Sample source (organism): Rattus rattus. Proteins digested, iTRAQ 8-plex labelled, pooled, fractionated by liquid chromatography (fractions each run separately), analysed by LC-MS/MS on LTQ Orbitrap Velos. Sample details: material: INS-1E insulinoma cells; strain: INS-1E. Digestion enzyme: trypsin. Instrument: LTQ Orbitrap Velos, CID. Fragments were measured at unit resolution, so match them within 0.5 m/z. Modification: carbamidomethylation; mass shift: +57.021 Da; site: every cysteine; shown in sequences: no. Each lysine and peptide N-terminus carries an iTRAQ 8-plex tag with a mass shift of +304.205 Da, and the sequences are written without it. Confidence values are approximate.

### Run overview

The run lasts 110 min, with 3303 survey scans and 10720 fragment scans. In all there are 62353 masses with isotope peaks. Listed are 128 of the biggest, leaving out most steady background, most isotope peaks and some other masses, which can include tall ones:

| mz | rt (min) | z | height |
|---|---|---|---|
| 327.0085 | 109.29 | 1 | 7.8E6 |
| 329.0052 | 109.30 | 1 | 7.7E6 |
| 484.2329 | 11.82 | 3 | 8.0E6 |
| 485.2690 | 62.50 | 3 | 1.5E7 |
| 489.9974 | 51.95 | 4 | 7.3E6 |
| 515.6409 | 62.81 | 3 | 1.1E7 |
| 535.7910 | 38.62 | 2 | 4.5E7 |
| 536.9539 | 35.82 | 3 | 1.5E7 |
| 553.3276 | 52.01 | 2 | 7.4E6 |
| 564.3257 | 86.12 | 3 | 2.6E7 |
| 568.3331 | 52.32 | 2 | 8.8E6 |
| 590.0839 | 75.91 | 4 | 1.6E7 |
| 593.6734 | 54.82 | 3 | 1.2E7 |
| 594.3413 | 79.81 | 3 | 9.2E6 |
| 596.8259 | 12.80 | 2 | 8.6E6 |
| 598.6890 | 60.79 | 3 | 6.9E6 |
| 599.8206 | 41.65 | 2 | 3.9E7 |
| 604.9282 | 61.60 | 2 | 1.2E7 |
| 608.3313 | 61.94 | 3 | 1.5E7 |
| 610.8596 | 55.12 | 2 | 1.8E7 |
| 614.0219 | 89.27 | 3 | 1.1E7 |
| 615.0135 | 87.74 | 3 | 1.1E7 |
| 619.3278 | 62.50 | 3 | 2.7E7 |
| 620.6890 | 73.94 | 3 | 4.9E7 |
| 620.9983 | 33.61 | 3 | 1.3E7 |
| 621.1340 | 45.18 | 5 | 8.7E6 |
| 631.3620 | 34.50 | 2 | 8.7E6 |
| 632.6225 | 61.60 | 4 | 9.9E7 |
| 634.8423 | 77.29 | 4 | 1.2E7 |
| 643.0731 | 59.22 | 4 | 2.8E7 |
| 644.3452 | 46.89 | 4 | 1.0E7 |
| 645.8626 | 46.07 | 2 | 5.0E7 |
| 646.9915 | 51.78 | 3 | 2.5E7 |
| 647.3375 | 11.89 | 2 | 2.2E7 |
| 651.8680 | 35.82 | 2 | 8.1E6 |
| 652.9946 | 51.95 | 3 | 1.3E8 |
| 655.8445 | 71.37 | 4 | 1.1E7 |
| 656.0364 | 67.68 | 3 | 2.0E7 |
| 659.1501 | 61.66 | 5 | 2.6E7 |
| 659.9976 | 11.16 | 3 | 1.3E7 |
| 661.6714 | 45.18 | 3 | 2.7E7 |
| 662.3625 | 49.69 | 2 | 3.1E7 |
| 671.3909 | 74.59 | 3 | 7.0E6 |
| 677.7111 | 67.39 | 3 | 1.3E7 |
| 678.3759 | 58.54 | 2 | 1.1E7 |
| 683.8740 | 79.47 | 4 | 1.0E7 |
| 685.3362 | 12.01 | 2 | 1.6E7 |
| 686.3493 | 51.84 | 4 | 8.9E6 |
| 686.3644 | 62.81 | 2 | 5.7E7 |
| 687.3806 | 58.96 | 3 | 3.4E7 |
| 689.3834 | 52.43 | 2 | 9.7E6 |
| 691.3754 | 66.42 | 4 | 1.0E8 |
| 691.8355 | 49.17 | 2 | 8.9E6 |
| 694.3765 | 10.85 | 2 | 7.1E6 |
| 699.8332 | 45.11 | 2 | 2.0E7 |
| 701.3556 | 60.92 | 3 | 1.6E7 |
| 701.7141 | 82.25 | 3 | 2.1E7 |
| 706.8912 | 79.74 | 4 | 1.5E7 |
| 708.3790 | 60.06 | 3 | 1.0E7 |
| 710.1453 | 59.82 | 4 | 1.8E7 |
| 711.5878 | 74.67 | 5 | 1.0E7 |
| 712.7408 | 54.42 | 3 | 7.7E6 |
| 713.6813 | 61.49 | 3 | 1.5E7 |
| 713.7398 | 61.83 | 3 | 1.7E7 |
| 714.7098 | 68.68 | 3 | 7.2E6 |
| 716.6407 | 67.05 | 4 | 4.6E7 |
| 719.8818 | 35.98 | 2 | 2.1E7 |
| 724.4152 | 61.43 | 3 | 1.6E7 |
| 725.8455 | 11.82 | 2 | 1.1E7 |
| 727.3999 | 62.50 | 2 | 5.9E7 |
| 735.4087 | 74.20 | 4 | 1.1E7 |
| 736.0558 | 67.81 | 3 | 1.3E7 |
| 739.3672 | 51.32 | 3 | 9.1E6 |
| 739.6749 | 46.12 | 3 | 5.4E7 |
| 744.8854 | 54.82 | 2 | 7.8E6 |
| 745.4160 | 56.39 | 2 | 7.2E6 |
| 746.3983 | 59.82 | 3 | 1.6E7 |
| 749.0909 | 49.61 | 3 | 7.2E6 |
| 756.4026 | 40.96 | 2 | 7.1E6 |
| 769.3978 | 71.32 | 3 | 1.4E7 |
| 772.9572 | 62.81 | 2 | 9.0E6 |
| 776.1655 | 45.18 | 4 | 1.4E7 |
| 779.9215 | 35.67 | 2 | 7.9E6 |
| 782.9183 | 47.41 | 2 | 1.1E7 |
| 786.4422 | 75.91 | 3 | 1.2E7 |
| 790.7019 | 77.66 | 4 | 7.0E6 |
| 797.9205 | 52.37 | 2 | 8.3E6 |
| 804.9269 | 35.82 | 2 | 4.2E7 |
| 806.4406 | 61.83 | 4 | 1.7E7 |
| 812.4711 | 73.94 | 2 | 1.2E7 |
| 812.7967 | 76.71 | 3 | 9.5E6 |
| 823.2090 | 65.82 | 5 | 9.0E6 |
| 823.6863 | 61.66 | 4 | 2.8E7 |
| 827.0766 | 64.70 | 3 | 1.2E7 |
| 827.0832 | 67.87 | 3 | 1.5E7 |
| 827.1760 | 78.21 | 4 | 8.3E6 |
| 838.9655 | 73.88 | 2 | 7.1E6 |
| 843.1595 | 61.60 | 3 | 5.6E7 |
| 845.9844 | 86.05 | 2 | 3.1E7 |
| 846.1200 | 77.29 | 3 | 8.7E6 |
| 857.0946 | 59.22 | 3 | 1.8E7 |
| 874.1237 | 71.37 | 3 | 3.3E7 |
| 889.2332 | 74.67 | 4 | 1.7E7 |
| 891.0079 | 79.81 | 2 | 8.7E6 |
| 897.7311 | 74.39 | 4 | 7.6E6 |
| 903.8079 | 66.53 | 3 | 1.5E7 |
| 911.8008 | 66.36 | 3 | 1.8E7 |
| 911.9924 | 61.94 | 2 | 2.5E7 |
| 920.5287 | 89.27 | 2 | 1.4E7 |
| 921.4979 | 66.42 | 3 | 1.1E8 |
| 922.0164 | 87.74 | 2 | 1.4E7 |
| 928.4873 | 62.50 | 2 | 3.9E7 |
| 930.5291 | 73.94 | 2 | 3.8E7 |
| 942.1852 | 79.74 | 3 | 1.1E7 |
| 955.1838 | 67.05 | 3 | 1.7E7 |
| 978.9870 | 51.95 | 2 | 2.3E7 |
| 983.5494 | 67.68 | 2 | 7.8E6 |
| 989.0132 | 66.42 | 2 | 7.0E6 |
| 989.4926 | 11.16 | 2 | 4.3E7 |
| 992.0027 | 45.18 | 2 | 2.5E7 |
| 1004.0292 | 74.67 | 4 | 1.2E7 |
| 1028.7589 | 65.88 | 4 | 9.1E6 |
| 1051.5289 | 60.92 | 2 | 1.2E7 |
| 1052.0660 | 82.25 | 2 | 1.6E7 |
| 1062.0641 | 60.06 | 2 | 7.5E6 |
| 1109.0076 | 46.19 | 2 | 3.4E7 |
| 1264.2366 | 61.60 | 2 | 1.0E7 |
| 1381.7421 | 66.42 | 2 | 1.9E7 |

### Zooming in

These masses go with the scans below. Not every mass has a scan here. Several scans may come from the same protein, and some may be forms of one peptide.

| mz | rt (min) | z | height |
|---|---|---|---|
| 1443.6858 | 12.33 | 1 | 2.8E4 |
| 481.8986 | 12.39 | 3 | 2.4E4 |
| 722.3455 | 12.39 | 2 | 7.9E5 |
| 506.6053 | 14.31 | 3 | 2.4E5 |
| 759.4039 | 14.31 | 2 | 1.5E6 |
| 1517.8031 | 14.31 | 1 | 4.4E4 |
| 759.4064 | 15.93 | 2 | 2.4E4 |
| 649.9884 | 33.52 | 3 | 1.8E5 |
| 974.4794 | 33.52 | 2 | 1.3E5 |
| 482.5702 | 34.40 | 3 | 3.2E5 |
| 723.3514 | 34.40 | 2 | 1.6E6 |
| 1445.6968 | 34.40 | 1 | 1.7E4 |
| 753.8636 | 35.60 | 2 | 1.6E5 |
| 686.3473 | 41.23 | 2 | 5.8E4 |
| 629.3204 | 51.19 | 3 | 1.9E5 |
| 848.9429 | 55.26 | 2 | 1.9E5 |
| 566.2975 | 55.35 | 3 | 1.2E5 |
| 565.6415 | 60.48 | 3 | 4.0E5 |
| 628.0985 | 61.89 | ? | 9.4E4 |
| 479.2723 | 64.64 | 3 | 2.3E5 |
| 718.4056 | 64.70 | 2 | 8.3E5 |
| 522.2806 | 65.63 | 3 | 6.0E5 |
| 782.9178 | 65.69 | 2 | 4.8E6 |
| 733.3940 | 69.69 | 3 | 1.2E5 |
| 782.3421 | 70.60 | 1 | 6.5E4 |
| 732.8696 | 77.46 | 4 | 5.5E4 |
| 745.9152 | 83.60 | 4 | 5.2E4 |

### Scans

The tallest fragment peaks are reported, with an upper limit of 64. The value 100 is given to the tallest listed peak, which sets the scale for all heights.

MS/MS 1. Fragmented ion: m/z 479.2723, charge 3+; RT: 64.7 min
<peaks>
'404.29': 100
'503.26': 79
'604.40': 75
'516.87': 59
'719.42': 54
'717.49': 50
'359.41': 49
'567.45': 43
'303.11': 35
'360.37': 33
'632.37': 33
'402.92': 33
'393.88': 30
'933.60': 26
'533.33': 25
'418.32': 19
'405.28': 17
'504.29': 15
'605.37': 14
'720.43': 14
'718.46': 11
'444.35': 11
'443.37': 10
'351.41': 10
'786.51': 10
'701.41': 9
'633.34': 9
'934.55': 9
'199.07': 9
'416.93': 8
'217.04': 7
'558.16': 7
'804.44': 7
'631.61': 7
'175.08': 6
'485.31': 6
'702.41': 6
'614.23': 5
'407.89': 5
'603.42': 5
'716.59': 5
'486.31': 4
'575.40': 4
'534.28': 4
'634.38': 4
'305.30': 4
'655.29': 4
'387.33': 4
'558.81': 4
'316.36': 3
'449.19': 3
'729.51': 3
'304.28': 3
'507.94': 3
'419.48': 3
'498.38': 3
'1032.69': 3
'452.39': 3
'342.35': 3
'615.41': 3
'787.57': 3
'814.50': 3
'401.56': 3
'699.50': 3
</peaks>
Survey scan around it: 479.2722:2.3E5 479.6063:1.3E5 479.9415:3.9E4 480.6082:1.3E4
Proposed peptide: IDALSEVTQR, 0.99
Peak assignments:
| m/z | ion |
|---|---|
| 175.08 | y1 |
| 303.11 | y2 |
| 351.41 | y6-H2O²⁺ |
| 359.41 | b4²⁺ |
| 387.33 | y3-NH3 |
| 393.88 | b5-H2O²⁺ |
| 402.92 | b5²⁺ |
| 404.29 | y3 |
| 405.28 | y3 iso1 |
| 416.93 | y7²⁺ |
| 418.32 | b1 |
| 419.48 | b1 iso1 |
| 443.37 | y8-H2O²⁺ |
| 452.39 | y8²⁺ |
| 485.31 | y4-H2O |
| 503.26 | y4 |
| 504.29 | y4 iso1 |
| 507.94 | b7-H2O²⁺ |
| 516.87 | b7²⁺ |
| 533.33 | b2 |
| 534.28 | b2 iso1 |
| 567.45 | b8²⁺ |
| 604.40 | b3 |
| 605.37 | b3 iso1 |
| 632.37 | y5 |
| 633.34 | y5 iso1 |
| 699.50 | b4-H2O |
| 701.41 | y6-H2O |
| 717.49 | b4 |
| 718.46 | b4 iso1 |
| 719.42 | y6 |
| 720.43 | y6 iso1 |
| 786.51 | b5-H2O |
| 787.57 | b5-H2O iso1 |
| 804.44 | b5 |
| 814.50 | y7-H2O |
| 933.60 | b6 |
| 934.55 | b6 iso1 |
| 1032.69 | b7 |

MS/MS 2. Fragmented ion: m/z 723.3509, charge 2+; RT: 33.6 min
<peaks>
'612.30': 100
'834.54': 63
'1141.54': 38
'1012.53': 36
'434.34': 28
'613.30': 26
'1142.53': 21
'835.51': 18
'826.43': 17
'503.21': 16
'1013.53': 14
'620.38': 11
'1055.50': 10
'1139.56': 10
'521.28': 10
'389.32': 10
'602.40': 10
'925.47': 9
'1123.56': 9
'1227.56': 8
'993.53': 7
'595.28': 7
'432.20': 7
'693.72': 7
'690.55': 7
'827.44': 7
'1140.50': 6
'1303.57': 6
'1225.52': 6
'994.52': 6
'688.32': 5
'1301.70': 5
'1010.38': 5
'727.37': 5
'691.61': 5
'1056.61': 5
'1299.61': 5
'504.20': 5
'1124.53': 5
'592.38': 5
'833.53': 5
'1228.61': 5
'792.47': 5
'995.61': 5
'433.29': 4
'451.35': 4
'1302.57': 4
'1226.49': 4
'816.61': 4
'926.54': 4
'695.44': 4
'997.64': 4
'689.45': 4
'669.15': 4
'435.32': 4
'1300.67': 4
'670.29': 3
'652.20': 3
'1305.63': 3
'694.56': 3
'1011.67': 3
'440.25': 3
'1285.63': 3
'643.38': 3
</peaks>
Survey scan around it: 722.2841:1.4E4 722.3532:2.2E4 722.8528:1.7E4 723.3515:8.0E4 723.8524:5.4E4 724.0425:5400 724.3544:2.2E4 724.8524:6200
Proposed peptide: ESVVDYCNR, 0.99
Peak assignments:
| m/z | ion |
|---|---|
| 432.20 | y3-NH3 |
| 434.34 | b1 |
| 435.32 | b1 iso1 |
| 503.21 | b2-H2O |
| 504.20 | b2-H2O iso1 |
| 521.28 | b2 |
| 592.38 | a3 |
| 595.28 | y4-NH3 |
| 602.40 | b3-H2O |
| 612.30 | y4 |
| 613.30 | y4 iso1 |
| 620.38 | b3 |
| 727.37 | y5 |
| 826.43 | y6 |
| 827.44 | y6 iso1 |
| 834.54 | b5 |
| 835.51 | b5 iso1 |
| 925.47 | y7 |
| 926.54 | y7 iso1 |
| 997.64 | b6 |
| 1012.53 | y8 |
| 1013.53 | y8 iso1 |
| 1139.56 | b7-H2O |
| 1140.50 | b7-H2O iso1 |

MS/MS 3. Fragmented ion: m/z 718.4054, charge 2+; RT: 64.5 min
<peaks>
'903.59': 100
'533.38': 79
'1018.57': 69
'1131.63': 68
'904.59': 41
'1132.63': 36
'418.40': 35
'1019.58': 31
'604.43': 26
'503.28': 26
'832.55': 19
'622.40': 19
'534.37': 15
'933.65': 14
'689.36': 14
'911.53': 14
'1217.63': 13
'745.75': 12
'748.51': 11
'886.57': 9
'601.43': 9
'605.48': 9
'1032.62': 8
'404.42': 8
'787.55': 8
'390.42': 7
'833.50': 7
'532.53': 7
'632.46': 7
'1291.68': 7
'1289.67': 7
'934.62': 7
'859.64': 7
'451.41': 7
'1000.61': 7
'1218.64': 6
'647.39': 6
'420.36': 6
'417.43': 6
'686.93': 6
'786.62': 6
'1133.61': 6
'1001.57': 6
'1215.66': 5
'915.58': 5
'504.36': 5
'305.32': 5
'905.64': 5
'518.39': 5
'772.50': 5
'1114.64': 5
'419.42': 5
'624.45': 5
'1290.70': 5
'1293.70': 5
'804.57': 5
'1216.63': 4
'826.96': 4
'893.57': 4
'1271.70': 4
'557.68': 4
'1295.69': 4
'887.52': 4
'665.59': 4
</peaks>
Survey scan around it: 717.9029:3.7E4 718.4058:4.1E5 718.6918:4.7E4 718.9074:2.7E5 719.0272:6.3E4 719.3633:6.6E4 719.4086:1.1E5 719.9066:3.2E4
The same neutral mass as scan 1, in a different charge state and at about the same time. Shared peaks include that scan's b2, b3, b5, b6, b7, y3, y4 and y5.
Proposed peptide: IDALSEVTQR, 0.99
Peak assignments:
| m/z | ion |
|---|---|
| 390.42 | a1 |
| 404.42 | y3 |
| 418.40 | b1 |
| 419.42 | b1 iso1 |
| 503.28 | y4 |
| 504.36 | y4 iso1 |
| 533.38 | b2 |
| 534.37 | b2 iso1 |
| 604.43 | b3 |
| 605.48 | b3 iso1 |
| 632.46 | y5 |
| 786.62 | b5-H2O |
| 787.55 | b5-NH3 |
| 804.57 | b5 |
| 832.55 | y7 |
| 833.50 | y7 iso1 |
| 886.57 | y8-NH3 |
| 887.52 | y8-NH3 iso1 |
| 903.59 | y8 |
| 904.59 | y8 iso1 |
| 915.58 | b6-H2O |
| 933.65 | b6 |
| 934.62 | b6 iso1 |
| 1000.61 | y9-H2O |
| 1018.57 | y9 |
| 1019.58 | y9 iso1 |
| 1032.62 | b7 |

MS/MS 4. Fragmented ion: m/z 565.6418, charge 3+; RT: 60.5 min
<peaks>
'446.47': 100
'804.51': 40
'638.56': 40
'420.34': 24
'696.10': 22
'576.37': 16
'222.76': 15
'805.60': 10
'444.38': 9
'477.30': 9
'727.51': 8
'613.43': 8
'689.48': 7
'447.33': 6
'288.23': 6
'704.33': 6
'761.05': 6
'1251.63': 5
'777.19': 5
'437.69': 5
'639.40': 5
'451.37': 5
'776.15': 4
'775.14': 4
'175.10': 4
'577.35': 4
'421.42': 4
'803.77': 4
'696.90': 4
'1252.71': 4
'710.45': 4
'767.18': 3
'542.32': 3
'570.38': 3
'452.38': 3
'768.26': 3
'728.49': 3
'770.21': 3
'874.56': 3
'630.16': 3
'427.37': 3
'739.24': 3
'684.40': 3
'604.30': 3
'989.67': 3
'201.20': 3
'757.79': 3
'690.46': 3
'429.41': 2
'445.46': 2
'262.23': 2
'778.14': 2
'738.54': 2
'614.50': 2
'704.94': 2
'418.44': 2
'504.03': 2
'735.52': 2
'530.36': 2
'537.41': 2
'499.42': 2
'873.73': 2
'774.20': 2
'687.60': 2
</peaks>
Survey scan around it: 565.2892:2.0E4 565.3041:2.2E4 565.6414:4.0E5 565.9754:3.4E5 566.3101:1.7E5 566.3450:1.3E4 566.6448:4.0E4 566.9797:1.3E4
Proposed peptide: DGVLDFNADRLR, 0.99
Peak assignments:
| m/z | ion |
|---|---|
| 175.10 | y1 |
| 222.76 | y3²⁺ |
| 288.23 | y2 |
| 420.34 | b1 |
| 421.42 | b1 iso1 |
| 427.37 | y3-NH3 |
| 444.38 | y3 |
| 445.46 | y3 iso1 |
| 446.47 | y7²⁺ |
| 477.30 | b2 |
| 504.03 | y8²⁺ |
| 542.32 | y4-NH3 |
| 576.37 | b3 |
| 577.35 | b3 iso1 |
| 613.43 | y5-NH3 |
| 614.50 | y5-NH3 iso1 |
| 638.56 | y11²⁺ |
| 689.48 | b4 |
| 690.46 | b4 iso1 |
| 696.10 | b10-NH3²⁺ |
| 727.51 | y6-NH3 |
| 728.49 | y6-NH3 iso1 |
| 761.05 | b11²⁺ |
| 804.51 | b5 |
| 805.60 | b5 iso1 |
| 1251.63 | b9 |
| 1252.71 | b9 iso1 |

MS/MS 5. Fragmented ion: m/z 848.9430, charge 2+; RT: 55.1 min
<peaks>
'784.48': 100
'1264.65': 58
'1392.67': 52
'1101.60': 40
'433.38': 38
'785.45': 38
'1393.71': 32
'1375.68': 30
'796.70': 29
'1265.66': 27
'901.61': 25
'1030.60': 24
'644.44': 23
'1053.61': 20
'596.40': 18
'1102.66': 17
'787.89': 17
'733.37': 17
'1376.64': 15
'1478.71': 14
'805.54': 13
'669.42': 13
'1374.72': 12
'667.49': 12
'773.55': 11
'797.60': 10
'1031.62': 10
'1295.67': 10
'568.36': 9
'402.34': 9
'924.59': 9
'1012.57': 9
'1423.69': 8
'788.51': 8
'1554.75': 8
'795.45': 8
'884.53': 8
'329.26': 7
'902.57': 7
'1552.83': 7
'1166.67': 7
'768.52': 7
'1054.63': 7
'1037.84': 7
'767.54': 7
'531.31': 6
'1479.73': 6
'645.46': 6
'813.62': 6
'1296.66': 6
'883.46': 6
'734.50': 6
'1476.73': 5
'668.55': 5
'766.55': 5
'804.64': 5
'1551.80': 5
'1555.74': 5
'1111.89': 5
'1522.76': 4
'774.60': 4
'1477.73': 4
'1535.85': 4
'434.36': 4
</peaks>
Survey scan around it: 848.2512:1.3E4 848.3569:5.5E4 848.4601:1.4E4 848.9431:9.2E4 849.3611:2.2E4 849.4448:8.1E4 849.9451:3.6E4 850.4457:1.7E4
Proposed peptide: QYAEQELEQVR, 0.99
Peak assignments:
| m/z | ion |
|---|---|
| 402.34 | y3 |
| 433.38 | b1 |
| 434.36 | b1 iso1 |
| 531.31 | y4 |
| 568.36 | a2 |
| 596.40 | b2 |
| 644.44 | y5 |
| 645.46 | y5 iso1 |
| 667.49 | b3 |
| 668.55 | b3 iso1 |
| 768.52 | a4 |
| 773.55 | y6 |
| 774.60 | y6 iso1 |
| 796.70 | b4 |
| 797.60 | b4 iso1 |
| 883.46 | y7-H2O |
| 884.53 | y7-NH3 |
| 901.61 | y7 |
| 902.57 | y7 iso1 |
| 924.59 | b5 |
| 1012.57 | y8-H2O |
| 1030.60 | y8 |
| 1031.62 | y8 iso1 |
| 1053.61 | b6 |
| 1054.63 | b6 iso1 |
| 1101.60 | y9 |
| 1102.66 | y9 iso1 |
| 1166.67 | b7 |
| 1264.65 | y10 |
| 1265.66 | y10 iso1 |
| 1295.67 | b8 |
| 1296.66 | b8 iso1 |
| 1423.69 | b9 |
| 1522.76 | b10 |

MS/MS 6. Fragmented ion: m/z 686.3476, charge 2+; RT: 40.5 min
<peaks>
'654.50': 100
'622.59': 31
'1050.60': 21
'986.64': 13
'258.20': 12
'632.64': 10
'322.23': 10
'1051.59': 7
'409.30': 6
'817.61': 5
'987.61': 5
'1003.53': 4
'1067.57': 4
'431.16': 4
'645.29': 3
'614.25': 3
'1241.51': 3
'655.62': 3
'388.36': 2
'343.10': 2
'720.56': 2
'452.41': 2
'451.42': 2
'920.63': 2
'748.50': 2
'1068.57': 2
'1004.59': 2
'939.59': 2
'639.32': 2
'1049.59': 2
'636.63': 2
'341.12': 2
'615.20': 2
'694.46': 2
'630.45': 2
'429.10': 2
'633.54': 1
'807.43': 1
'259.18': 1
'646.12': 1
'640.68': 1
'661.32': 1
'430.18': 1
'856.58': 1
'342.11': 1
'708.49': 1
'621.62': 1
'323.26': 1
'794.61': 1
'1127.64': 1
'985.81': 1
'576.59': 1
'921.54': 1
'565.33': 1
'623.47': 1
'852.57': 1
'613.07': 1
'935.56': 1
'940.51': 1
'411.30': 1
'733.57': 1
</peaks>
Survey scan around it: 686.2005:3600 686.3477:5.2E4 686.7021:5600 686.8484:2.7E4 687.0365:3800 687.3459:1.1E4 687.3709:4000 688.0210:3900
Proposed peptide: M(ox)LEQLDM(ox)R, 0.90
Peak assignments:
| m/z | ion |
|---|---|
| 322.23 | y2 |
| 452.41 | b1 |
| 920.63 | y7 |
| 921.54 | y7 iso1 |
| 1050.60 | b6 |
| 1051.59 | b6 iso1 |

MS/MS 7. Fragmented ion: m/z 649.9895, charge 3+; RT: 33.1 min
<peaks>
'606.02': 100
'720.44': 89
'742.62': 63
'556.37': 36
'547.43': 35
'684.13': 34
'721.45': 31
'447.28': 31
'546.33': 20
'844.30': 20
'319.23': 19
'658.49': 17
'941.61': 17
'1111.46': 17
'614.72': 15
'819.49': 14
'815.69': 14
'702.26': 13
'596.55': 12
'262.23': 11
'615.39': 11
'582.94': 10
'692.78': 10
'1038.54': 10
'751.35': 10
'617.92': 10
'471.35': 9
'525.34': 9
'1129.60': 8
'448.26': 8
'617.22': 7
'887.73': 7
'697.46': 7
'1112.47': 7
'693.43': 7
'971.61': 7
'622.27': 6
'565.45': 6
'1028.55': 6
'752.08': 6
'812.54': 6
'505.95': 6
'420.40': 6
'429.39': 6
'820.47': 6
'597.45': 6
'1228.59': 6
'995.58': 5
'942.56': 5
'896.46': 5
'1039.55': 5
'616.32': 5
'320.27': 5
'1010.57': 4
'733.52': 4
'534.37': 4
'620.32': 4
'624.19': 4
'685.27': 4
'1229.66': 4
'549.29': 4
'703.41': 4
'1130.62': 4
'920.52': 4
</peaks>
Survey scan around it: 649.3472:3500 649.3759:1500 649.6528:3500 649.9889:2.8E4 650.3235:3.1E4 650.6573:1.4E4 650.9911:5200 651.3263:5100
Proposed peptide: GYATDESTVSSVQGSR, 0.99
Peak assignments:
| m/z | ion |
|---|---|
| 262.23 | y2 |
| 319.23 | y3 |
| 447.28 | y4 |
| 448.26 | y4 iso1 |
| 471.35 | b6²⁺ |
| 525.34 | b2 |
| 546.33 | y5 |
| 556.37 | b8-H2O²⁺ |
| 565.45 | b8²⁺ |
| 606.02 | b9-H2O²⁺ |
| 614.72 | b9²⁺ |
| 658.49 | b10²⁺ |
| 697.46 | b4 |
| 702.26 | b11²⁺ |
| 720.44 | y7 |
| 721.45 | y7 iso1 |
| 742.62 | b12-H2O²⁺ |
| 751.35 | b12²⁺ |
| 812.54 | b5 |
| 815.69 | b13²⁺ |
| 819.49 | y8 |
| 820.47 | y8 iso1 |
| 844.30 | b14²⁺ |
| 887.73 | b15²⁺ |
| 920.52 | y9 |
| 941.61 | b6 |
| 942.56 | b6 iso1 |
| 1010.57 | b7-H2O |
| 1028.55 | b7 |
| 1129.60 | b8 |
| 1130.62 | b8 iso1 |
| 1228.59 | b9 |
| 1229.66 | b9 iso1 |

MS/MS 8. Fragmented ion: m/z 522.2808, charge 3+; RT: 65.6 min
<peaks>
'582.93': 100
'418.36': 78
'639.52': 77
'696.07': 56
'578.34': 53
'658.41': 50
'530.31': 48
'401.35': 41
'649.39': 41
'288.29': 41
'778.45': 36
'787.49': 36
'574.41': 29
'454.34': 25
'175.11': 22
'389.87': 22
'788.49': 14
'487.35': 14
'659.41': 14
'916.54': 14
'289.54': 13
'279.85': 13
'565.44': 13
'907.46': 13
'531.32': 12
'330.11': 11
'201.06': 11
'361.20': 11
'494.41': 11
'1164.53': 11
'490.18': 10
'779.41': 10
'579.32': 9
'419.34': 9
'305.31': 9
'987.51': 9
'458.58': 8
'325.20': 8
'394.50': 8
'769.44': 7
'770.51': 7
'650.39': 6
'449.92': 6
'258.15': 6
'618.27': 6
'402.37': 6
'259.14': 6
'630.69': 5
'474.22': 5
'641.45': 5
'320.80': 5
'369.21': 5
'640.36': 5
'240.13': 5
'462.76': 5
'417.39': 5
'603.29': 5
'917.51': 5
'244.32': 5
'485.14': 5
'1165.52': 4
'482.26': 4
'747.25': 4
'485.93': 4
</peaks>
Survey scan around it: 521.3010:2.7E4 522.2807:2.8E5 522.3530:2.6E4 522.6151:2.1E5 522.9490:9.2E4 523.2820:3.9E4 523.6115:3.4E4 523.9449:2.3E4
Proposed peptide: LCAEEQELLR, 0.99
Peak assignments:
| m/z | ion |
|---|---|
| 175.11 | y1 |
| 288.29 | y2 |
| 320.80 | y5-H2O²⁺ |
| 325.20 | b3²⁺ |
| 330.11 | y5²⁺ |
| 389.87 | b4²⁺ |
| 394.50 | y6²⁺ |
| 401.35 | y3 |
| 402.37 | y3 iso1 |
| 418.36 | b1 |
| 419.34 | b1 iso1 |
| 449.92 | y7-H2O²⁺ |
| 454.34 | b5²⁺ |
| 458.58 | y7²⁺ |
| 494.41 | y8²⁺ |
| 530.31 | y4 |
| 531.32 | y4 iso1 |
| 565.44 | y9-H2O²⁺ |
| 574.41 | y9²⁺ |
| 578.34 | b2 |
| 579.32 | b2 iso1 |
| 582.93 | b7²⁺ |
| 639.52 | b8²⁺ |
| 641.45 | y5-NH3 |
| 649.39 | b3 |
| 650.39 | b3 iso1 |
| 658.41 | y5 |
| 659.41 | y5 iso1 |
| 696.07 | b9²⁺ |
| 769.44 | y6-H2O |
| 778.45 | b4 |
| 779.41 | b4 iso1 |
| 787.49 | y6 |
| 788.49 | y6 iso1 |
| 907.46 | b5 |
| 916.54 | y7 |
| 917.51 | y7 iso1 |
| 987.51 | y8 |
| 1164.53 | b7 |
| 1165.52 | b7 iso1 |

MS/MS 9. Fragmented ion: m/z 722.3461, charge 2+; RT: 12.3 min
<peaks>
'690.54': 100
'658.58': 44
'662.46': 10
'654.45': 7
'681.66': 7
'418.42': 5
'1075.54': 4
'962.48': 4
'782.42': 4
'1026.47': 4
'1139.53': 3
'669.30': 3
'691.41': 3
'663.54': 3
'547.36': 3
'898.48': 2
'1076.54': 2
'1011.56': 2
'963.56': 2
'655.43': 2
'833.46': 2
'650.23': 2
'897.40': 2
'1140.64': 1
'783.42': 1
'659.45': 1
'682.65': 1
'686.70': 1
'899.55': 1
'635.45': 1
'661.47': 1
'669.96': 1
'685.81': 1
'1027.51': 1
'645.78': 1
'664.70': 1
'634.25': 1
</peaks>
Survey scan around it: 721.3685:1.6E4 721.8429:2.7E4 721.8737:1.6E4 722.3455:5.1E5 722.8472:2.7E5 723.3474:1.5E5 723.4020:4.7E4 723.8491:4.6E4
Proposed peptide: IEDM(ox)M(ox)NQAR, 0.90
Peak assignments:
| m/z | ion |
|---|---|
| 418.42 | b1 |
| 547.36 | b2 |
| 662.46 | b3 |
| 663.54 | b3 iso1 |
| 782.42 | y6 |
| 783.42 | y6 iso1 |
| 1026.47 | y8 |
| 1027.51 | y8 iso1 |

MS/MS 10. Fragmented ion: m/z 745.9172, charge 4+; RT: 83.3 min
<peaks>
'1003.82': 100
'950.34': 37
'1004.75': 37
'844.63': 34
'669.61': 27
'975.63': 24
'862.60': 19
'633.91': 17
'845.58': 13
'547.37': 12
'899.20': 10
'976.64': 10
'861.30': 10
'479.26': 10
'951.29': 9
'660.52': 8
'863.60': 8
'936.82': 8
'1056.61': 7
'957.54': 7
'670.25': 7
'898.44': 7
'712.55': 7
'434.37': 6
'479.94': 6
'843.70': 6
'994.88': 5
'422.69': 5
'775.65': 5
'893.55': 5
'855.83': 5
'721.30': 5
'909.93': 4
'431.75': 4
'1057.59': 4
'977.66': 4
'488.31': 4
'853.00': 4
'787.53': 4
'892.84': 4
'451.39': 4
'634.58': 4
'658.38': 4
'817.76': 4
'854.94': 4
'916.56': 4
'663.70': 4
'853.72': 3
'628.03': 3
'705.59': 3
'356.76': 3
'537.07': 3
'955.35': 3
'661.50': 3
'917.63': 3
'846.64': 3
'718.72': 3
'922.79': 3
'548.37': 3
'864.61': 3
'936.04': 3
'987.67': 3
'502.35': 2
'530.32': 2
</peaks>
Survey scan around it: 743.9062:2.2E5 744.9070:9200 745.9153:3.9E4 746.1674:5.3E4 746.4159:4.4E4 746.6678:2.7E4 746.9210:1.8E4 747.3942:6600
Proposed peptide: ELLDSLP(ox)LSKLCAEEQELLR, 0.45
Peak assignments:
| m/z | ion |
|---|---|
| 434.37 | b1 |
| 530.32 | y4 |
| 547.37 | b2 |
| 548.37 | b2 iso1 |
| 658.38 | y5 |
| 660.52 | b3 |
| 661.50 | b3 iso1 |
| 669.61 | y14³⁺ |
| 775.65 | b4 |
| 787.53 | y6 |
| 844.63 | b5-H2O |
| 845.58 | b5-H2O iso1 |
| 861.30 | b10²⁺ |
| 862.60 | b5 |
| 863.60 | b5 iso1 |
| 916.56 | y7 |
| 975.63 | b6 |
| 976.64 | b6 iso1 |
| 987.67 | y8 |
| 1003.82 | y14²⁺ |

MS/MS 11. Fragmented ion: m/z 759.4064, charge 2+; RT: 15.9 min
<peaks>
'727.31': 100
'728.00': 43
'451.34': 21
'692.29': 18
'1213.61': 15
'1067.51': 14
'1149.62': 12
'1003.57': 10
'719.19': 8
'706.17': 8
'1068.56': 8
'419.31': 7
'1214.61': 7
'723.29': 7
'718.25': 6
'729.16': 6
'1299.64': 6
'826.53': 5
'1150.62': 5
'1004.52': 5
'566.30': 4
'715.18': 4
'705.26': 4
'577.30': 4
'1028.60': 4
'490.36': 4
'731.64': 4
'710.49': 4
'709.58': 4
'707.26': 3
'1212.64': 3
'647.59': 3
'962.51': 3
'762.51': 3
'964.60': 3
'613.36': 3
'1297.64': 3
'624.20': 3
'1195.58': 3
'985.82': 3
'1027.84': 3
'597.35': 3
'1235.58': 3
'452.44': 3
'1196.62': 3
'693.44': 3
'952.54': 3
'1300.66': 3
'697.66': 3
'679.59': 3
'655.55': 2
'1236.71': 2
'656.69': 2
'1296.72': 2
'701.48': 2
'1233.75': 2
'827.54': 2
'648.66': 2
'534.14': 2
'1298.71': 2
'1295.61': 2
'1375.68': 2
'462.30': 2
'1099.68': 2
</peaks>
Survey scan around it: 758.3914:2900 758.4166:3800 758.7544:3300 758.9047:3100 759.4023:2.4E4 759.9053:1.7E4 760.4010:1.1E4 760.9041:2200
Proposed peptide: NASDM(ox)IDK, 0.99
Peak assignments:
| m/z | ion |
|---|---|
| 419.31 | b1 |
| 451.34 | y1 |
| 452.44 | y1 iso1 |
| 462.30 | a2 |
| 490.36 | b2 |
| 566.30 | y2 |
| 577.30 | b3 |
| 679.59 | y3 |
| 692.29 | b4 |
| 693.44 | b4 iso1 |
| 826.53 | y4 |
| 827.54 | y4 iso1 |
| 952.54 | b6 |
| 1028.60 | y6 |
| 1067.51 | b7 |
| 1068.56 | b7 iso1 |
| 1099.68 | y7 |

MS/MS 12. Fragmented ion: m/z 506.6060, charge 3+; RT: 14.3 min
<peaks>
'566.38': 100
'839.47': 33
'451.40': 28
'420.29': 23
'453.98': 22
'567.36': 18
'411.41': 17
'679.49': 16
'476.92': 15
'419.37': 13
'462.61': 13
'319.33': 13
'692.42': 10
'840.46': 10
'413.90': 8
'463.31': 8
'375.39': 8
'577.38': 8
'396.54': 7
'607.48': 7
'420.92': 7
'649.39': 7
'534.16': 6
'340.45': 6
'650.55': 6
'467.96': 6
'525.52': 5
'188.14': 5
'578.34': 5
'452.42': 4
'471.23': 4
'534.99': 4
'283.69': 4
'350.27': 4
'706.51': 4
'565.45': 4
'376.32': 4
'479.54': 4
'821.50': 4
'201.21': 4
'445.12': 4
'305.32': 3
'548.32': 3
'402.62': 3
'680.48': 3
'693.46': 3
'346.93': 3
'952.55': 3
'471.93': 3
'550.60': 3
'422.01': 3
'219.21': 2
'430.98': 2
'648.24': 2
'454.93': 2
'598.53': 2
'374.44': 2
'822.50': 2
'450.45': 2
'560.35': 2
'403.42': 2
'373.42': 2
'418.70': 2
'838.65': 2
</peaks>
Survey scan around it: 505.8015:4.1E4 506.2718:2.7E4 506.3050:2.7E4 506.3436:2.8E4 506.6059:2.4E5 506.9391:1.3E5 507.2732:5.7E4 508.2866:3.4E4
Same neutral mass as scan 11, in a different charge state, but 2 min earlier. The peaks in common include that scan's b1, b3, b4, b6, y1, y2 and y3.
Proposed peptide: NASDM(ox)IDK, 0.99
Peak assignments:
| m/z | ion |
|---|---|
| 411.41 | b5-H2O²⁺ |
| 413.90 | y4²⁺ |
| 419.37 | b1 |
| 420.29 | b5²⁺ |
| 451.40 | y1 |
| 452.42 | y1 iso1 |
| 476.92 | b6²⁺ |
| 560.35 | b3-NH3 |
| 566.38 | y2 |
| 567.36 | y2 iso1 |
| 577.38 | b3 |
| 679.49 | y3 |
| 680.48 | y3 iso1 |
| 692.42 | b4 |
| 693.46 | b4 iso1 |
| 839.47 | b5 |
| 840.46 | b5 iso1 |
| 952.55 | b6 |

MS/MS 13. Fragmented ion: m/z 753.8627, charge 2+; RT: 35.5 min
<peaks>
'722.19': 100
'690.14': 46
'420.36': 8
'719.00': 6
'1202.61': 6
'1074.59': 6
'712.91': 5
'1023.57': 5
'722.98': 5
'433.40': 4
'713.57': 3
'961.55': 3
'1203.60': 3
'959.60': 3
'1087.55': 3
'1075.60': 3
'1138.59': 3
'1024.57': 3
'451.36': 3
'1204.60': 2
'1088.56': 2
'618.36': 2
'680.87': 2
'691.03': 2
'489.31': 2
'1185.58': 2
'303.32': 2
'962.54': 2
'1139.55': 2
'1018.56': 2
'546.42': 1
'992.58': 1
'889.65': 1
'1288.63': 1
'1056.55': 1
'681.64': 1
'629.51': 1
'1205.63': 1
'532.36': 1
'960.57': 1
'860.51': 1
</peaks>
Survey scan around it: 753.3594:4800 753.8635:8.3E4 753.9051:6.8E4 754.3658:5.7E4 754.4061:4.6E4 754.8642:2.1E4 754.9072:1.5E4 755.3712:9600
Proposed peptide: DGM(ox)GM(ox)VEYLR, 0.55; else GGGGGGGAGGEDAQR, 0.10
Peak assignments (top candidate):
| m/z | ion |
|---|---|
| 420.36 | b1 |
| 451.36 | y3 |
| 1056.55 | b7 |
| 1087.55 | y9 |
| 1088.56 | y9 iso1 |
| 1202.61 | b8-NH3 |
| 1203.60 | b8-NH3 iso1 |

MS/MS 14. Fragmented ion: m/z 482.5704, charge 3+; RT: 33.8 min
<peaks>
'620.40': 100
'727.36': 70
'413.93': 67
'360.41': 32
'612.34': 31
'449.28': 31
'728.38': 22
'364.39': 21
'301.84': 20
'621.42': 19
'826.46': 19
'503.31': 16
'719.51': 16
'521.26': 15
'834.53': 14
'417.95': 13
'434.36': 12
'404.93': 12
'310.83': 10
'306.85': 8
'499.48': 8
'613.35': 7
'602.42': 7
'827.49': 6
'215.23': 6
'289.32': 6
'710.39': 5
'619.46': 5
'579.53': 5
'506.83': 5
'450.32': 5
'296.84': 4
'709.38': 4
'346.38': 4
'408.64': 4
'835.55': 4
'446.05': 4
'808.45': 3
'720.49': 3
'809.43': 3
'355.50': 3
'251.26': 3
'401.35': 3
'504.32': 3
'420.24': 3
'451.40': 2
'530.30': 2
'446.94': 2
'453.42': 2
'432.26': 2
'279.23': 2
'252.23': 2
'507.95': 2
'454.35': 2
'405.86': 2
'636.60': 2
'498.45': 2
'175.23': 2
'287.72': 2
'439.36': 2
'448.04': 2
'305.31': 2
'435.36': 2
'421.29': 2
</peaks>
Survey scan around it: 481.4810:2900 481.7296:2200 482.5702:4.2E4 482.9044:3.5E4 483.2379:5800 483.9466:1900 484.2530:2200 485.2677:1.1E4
Same neutral mass as scan 2, in a different charge state and at about the same time. Shared peaks include that scan's b1, b2, b3, b5, y4, y5 and y6.
Proposed peptide: ESVVDYCNR, 0.99
Peak assignments:
| m/z | ion |
|---|---|
| 175.23 | y1 |
| 289.32 | y2 |
| 306.85 | y4²⁺ |
| 310.83 | b3²⁺ |
| 360.41 | b4²⁺ |
| 364.39 | y5²⁺ |
| 404.93 | y6-H2O²⁺ |
| 413.93 | y6²⁺ |
| 417.95 | b5²⁺ |
| 432.26 | y3-NH3 |
| 434.36 | b1 |
| 435.36 | b1 iso1 |
| 449.28 | y3 |
| 450.32 | y3 iso1 |
| 499.48 | b6²⁺ |
| 503.31 | b2-H2O |
| 504.32 | b2-H2O iso1 |
| 506.83 | y8²⁺ |
| 521.26 | b2 |
| 579.53 | b7²⁺ |
| 602.42 | b3-H2O |
| 612.34 | y4 |
| 613.35 | y4 iso1 |
| 620.40 | b3 |
| 621.42 | b3 iso1 |
| 709.38 | y5-H2O |
| 719.51 | b4 |
| 720.49 | b4 iso1 |
| 727.36 | y5 |
| 728.38 | y5 iso1 |
| 808.45 | y6-H2O |
| 826.46 | y6 |
| 827.49 | y6 iso1 |
| 834.53 | b5 |
| 835.55 | b5 iso1 |

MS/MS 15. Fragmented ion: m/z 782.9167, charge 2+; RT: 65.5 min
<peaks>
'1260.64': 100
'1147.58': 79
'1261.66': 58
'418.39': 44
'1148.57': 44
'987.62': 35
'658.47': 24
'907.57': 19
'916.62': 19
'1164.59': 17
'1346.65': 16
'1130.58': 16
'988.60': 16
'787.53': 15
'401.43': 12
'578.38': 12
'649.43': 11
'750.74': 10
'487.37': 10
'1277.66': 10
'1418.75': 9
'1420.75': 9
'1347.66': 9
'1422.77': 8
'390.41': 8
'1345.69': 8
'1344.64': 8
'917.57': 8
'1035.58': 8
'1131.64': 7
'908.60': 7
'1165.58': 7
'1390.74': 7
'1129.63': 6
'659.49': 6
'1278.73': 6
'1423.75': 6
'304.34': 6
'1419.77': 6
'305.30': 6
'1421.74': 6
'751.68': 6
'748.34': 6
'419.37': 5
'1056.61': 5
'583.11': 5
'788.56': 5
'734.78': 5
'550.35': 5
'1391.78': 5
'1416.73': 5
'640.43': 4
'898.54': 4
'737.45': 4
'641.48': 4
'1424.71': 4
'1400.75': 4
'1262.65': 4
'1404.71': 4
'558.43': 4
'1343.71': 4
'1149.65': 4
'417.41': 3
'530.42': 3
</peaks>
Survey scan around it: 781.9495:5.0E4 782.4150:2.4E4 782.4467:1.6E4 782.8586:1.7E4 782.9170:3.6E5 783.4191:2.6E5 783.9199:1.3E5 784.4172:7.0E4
The same neutral mass as scan 8, in a different charge state and at about the same time. Recurring here: that scan's b5, b7, y3, y4, y5, y6, y7 and y8.
Proposed peptide: LCAEEQELLR, 0.99
Peak assignments:
| m/z | ion |
|---|---|
| 390.41 | a1 |
| 401.43 | y3 |
| 418.39 | b1 |
| 419.37 | b1 iso1 |
| 530.42 | y4 |
| 550.35 | a2 |
| 578.38 | b2 |
| 640.43 | y5-H2O |
| 649.43 | b3 |
| 658.47 | y5 |
| 659.49 | y5 iso1 |
| 787.53 | y6 |
| 788.56 | y6 iso1 |
| 898.54 | y7-H2O |
| 907.57 | b5 |
| 908.60 | b5 iso1 |
| 916.62 | y7 |
| 917.57 | y7 iso1 |
| 987.62 | y8 |
| 988.60 | y8 iso1 |
| 1035.58 | b6 |
| 1129.63 | y9-H2O |
| 1130.58 | y9-NH3 |
| 1131.64 | y9-NH3 iso1 |
| 1147.58 | y9 |
| 1148.57 | y9 iso1 |
| 1164.59 | b7 |
| 1165.58 | b7 iso1 |
| 1260.64 | b8-NH3 |
| 1261.66 | b8-NH3 iso1 |
| 1277.66 | b8 |
| 1278.73 | b8 iso1 |
| 1390.74 | b9 |
| 1391.78 | b9 iso1 |

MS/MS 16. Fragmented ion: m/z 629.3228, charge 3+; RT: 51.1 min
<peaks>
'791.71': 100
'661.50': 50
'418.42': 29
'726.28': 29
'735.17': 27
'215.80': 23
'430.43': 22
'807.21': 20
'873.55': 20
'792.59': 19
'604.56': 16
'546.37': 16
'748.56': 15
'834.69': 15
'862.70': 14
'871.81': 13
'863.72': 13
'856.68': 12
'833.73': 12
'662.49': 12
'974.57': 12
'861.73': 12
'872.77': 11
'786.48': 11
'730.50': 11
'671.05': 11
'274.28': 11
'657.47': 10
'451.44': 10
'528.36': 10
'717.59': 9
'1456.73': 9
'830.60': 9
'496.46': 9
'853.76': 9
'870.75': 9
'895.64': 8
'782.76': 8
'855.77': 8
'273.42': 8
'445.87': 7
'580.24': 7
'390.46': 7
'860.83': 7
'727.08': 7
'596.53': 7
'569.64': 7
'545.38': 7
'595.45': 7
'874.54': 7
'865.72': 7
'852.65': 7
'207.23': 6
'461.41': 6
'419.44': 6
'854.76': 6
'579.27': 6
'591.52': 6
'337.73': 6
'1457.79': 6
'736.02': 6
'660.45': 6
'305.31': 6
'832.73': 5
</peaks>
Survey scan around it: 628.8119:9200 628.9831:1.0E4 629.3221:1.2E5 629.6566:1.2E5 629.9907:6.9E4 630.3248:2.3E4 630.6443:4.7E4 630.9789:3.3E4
Proposed peptide: IQDSFTSEEDRVR, 0.99
Peak assignments:
| m/z | ion |
|---|---|
| 215.80 | y3²⁺ |
| 273.42 | y4²⁺ |
| 274.28 | y2 |
| 337.73 | y5²⁺ |
| 390.46 | a1 |
| 418.42 | b1 |
| 419.44 | b1 iso1 |
| 430.43 | y3 |
| 445.87 | y7²⁺ |
| 496.46 | y8²⁺ |
| 528.36 | y4-NH3 or b2-H2O |
| 545.38 | y4 |
| 546.37 | b2 |
| 604.56 | y10-H2O²⁺ |
| 657.47 | y5-NH3 |
| 661.50 | b3 |
| 662.49 | b3 iso1 |
| 671.05 | y11²⁺ |
| 730.50 | b4-H2O |
| 735.17 | y12²⁺ |
| 748.56 | b4 |
| 786.48 | y6-NH3 |
| 807.21 | b11²⁺ |
| 856.68 | b12²⁺ |
| 873.55 | y7-NH3 |
| 874.54 | y7-NH3 iso1 |
| 895.64 | b5 |
| 974.57 | y8-NH3 |
| 1456.73 | b10 |
| 1457.79 | b10 iso1 |

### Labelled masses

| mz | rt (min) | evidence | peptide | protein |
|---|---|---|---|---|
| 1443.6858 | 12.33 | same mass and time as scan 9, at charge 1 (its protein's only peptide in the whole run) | IEDM(ox)M(ox)NQAR | Hip1r (rests on one peptide) |
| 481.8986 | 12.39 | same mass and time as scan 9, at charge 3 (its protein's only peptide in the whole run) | IEDM(ox)M(ox)NQAR | Hip1r (rests on one peptide) |
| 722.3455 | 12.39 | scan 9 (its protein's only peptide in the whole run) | IEDM(ox)M(ox)NQAR | Hip1r (rests on one peptide) |
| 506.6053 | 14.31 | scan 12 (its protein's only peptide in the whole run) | NASDM(ox)IDK | Atp5f1c (rests on one peptide) |
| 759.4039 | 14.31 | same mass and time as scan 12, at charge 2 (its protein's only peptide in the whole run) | NASDM(ox)IDK | Atp5f1c (rests on one peptide) |
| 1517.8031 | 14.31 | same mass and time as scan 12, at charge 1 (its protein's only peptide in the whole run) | NASDM(ox)IDK | Atp5f1c (rests on one peptide) |
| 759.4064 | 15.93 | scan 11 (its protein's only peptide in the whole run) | NASDM(ox)IDK | Atp5f1c (rests on one peptide) |
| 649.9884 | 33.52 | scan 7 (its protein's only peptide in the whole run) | GYATDESTVSSVQGSR | Fxr1 (rests on one peptide) |
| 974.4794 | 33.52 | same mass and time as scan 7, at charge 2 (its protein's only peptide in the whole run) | GYATDESTVSSVQGSR | Fxr1 (rests on one peptide) |
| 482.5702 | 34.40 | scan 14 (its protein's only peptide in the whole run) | ESVVDYCNR | Sec62 (rests on one peptide) |
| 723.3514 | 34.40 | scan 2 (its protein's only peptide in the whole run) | ESVVDYCNR | Sec62 (rests on one peptide) |
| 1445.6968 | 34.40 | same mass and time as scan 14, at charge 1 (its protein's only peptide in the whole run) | ESVVDYCNR | Sec62 (rests on one peptide) |
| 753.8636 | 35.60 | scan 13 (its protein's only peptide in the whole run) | DGM(ox)GM(ox)VEYLR (uncertain) | Srsf9, if the peptide is right (rests on one peptide) |
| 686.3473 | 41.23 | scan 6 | M(ox)LEQLDM(ox)R | Ddx39a (or a close relative) |
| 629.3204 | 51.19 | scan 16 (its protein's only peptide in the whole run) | IQDSFTSEEDRVR | Pard3 (rests on one peptide) |
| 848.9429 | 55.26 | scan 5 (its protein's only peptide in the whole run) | QYAEQELEQVR | Stim2 (rests on one peptide) |
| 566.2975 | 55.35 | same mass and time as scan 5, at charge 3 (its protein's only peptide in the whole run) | QYAEQELEQVR | Stim2 (rests on one peptide) |
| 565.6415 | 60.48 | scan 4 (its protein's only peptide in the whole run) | DGVLDFNADRLR | Cep78 (rests on one peptide) |
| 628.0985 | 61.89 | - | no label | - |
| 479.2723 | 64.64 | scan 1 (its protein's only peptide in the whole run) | IDALSEVTQR | Kbtbd2 (rests on one peptide) |
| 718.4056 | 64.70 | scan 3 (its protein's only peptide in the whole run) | IDALSEVTQR | Kbtbd2 (rests on one peptide) |
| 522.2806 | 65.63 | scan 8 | LCAEEQELLR | Cdc16 |
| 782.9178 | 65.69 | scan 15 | LCAEEQELLR | Cdc16 |
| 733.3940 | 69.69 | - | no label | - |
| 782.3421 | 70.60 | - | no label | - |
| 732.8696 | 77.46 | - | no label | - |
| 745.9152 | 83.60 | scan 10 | ELLDSLP(ox)LSKLCAEEQELLR (only a guess) | Cdc16, if the peptide is right |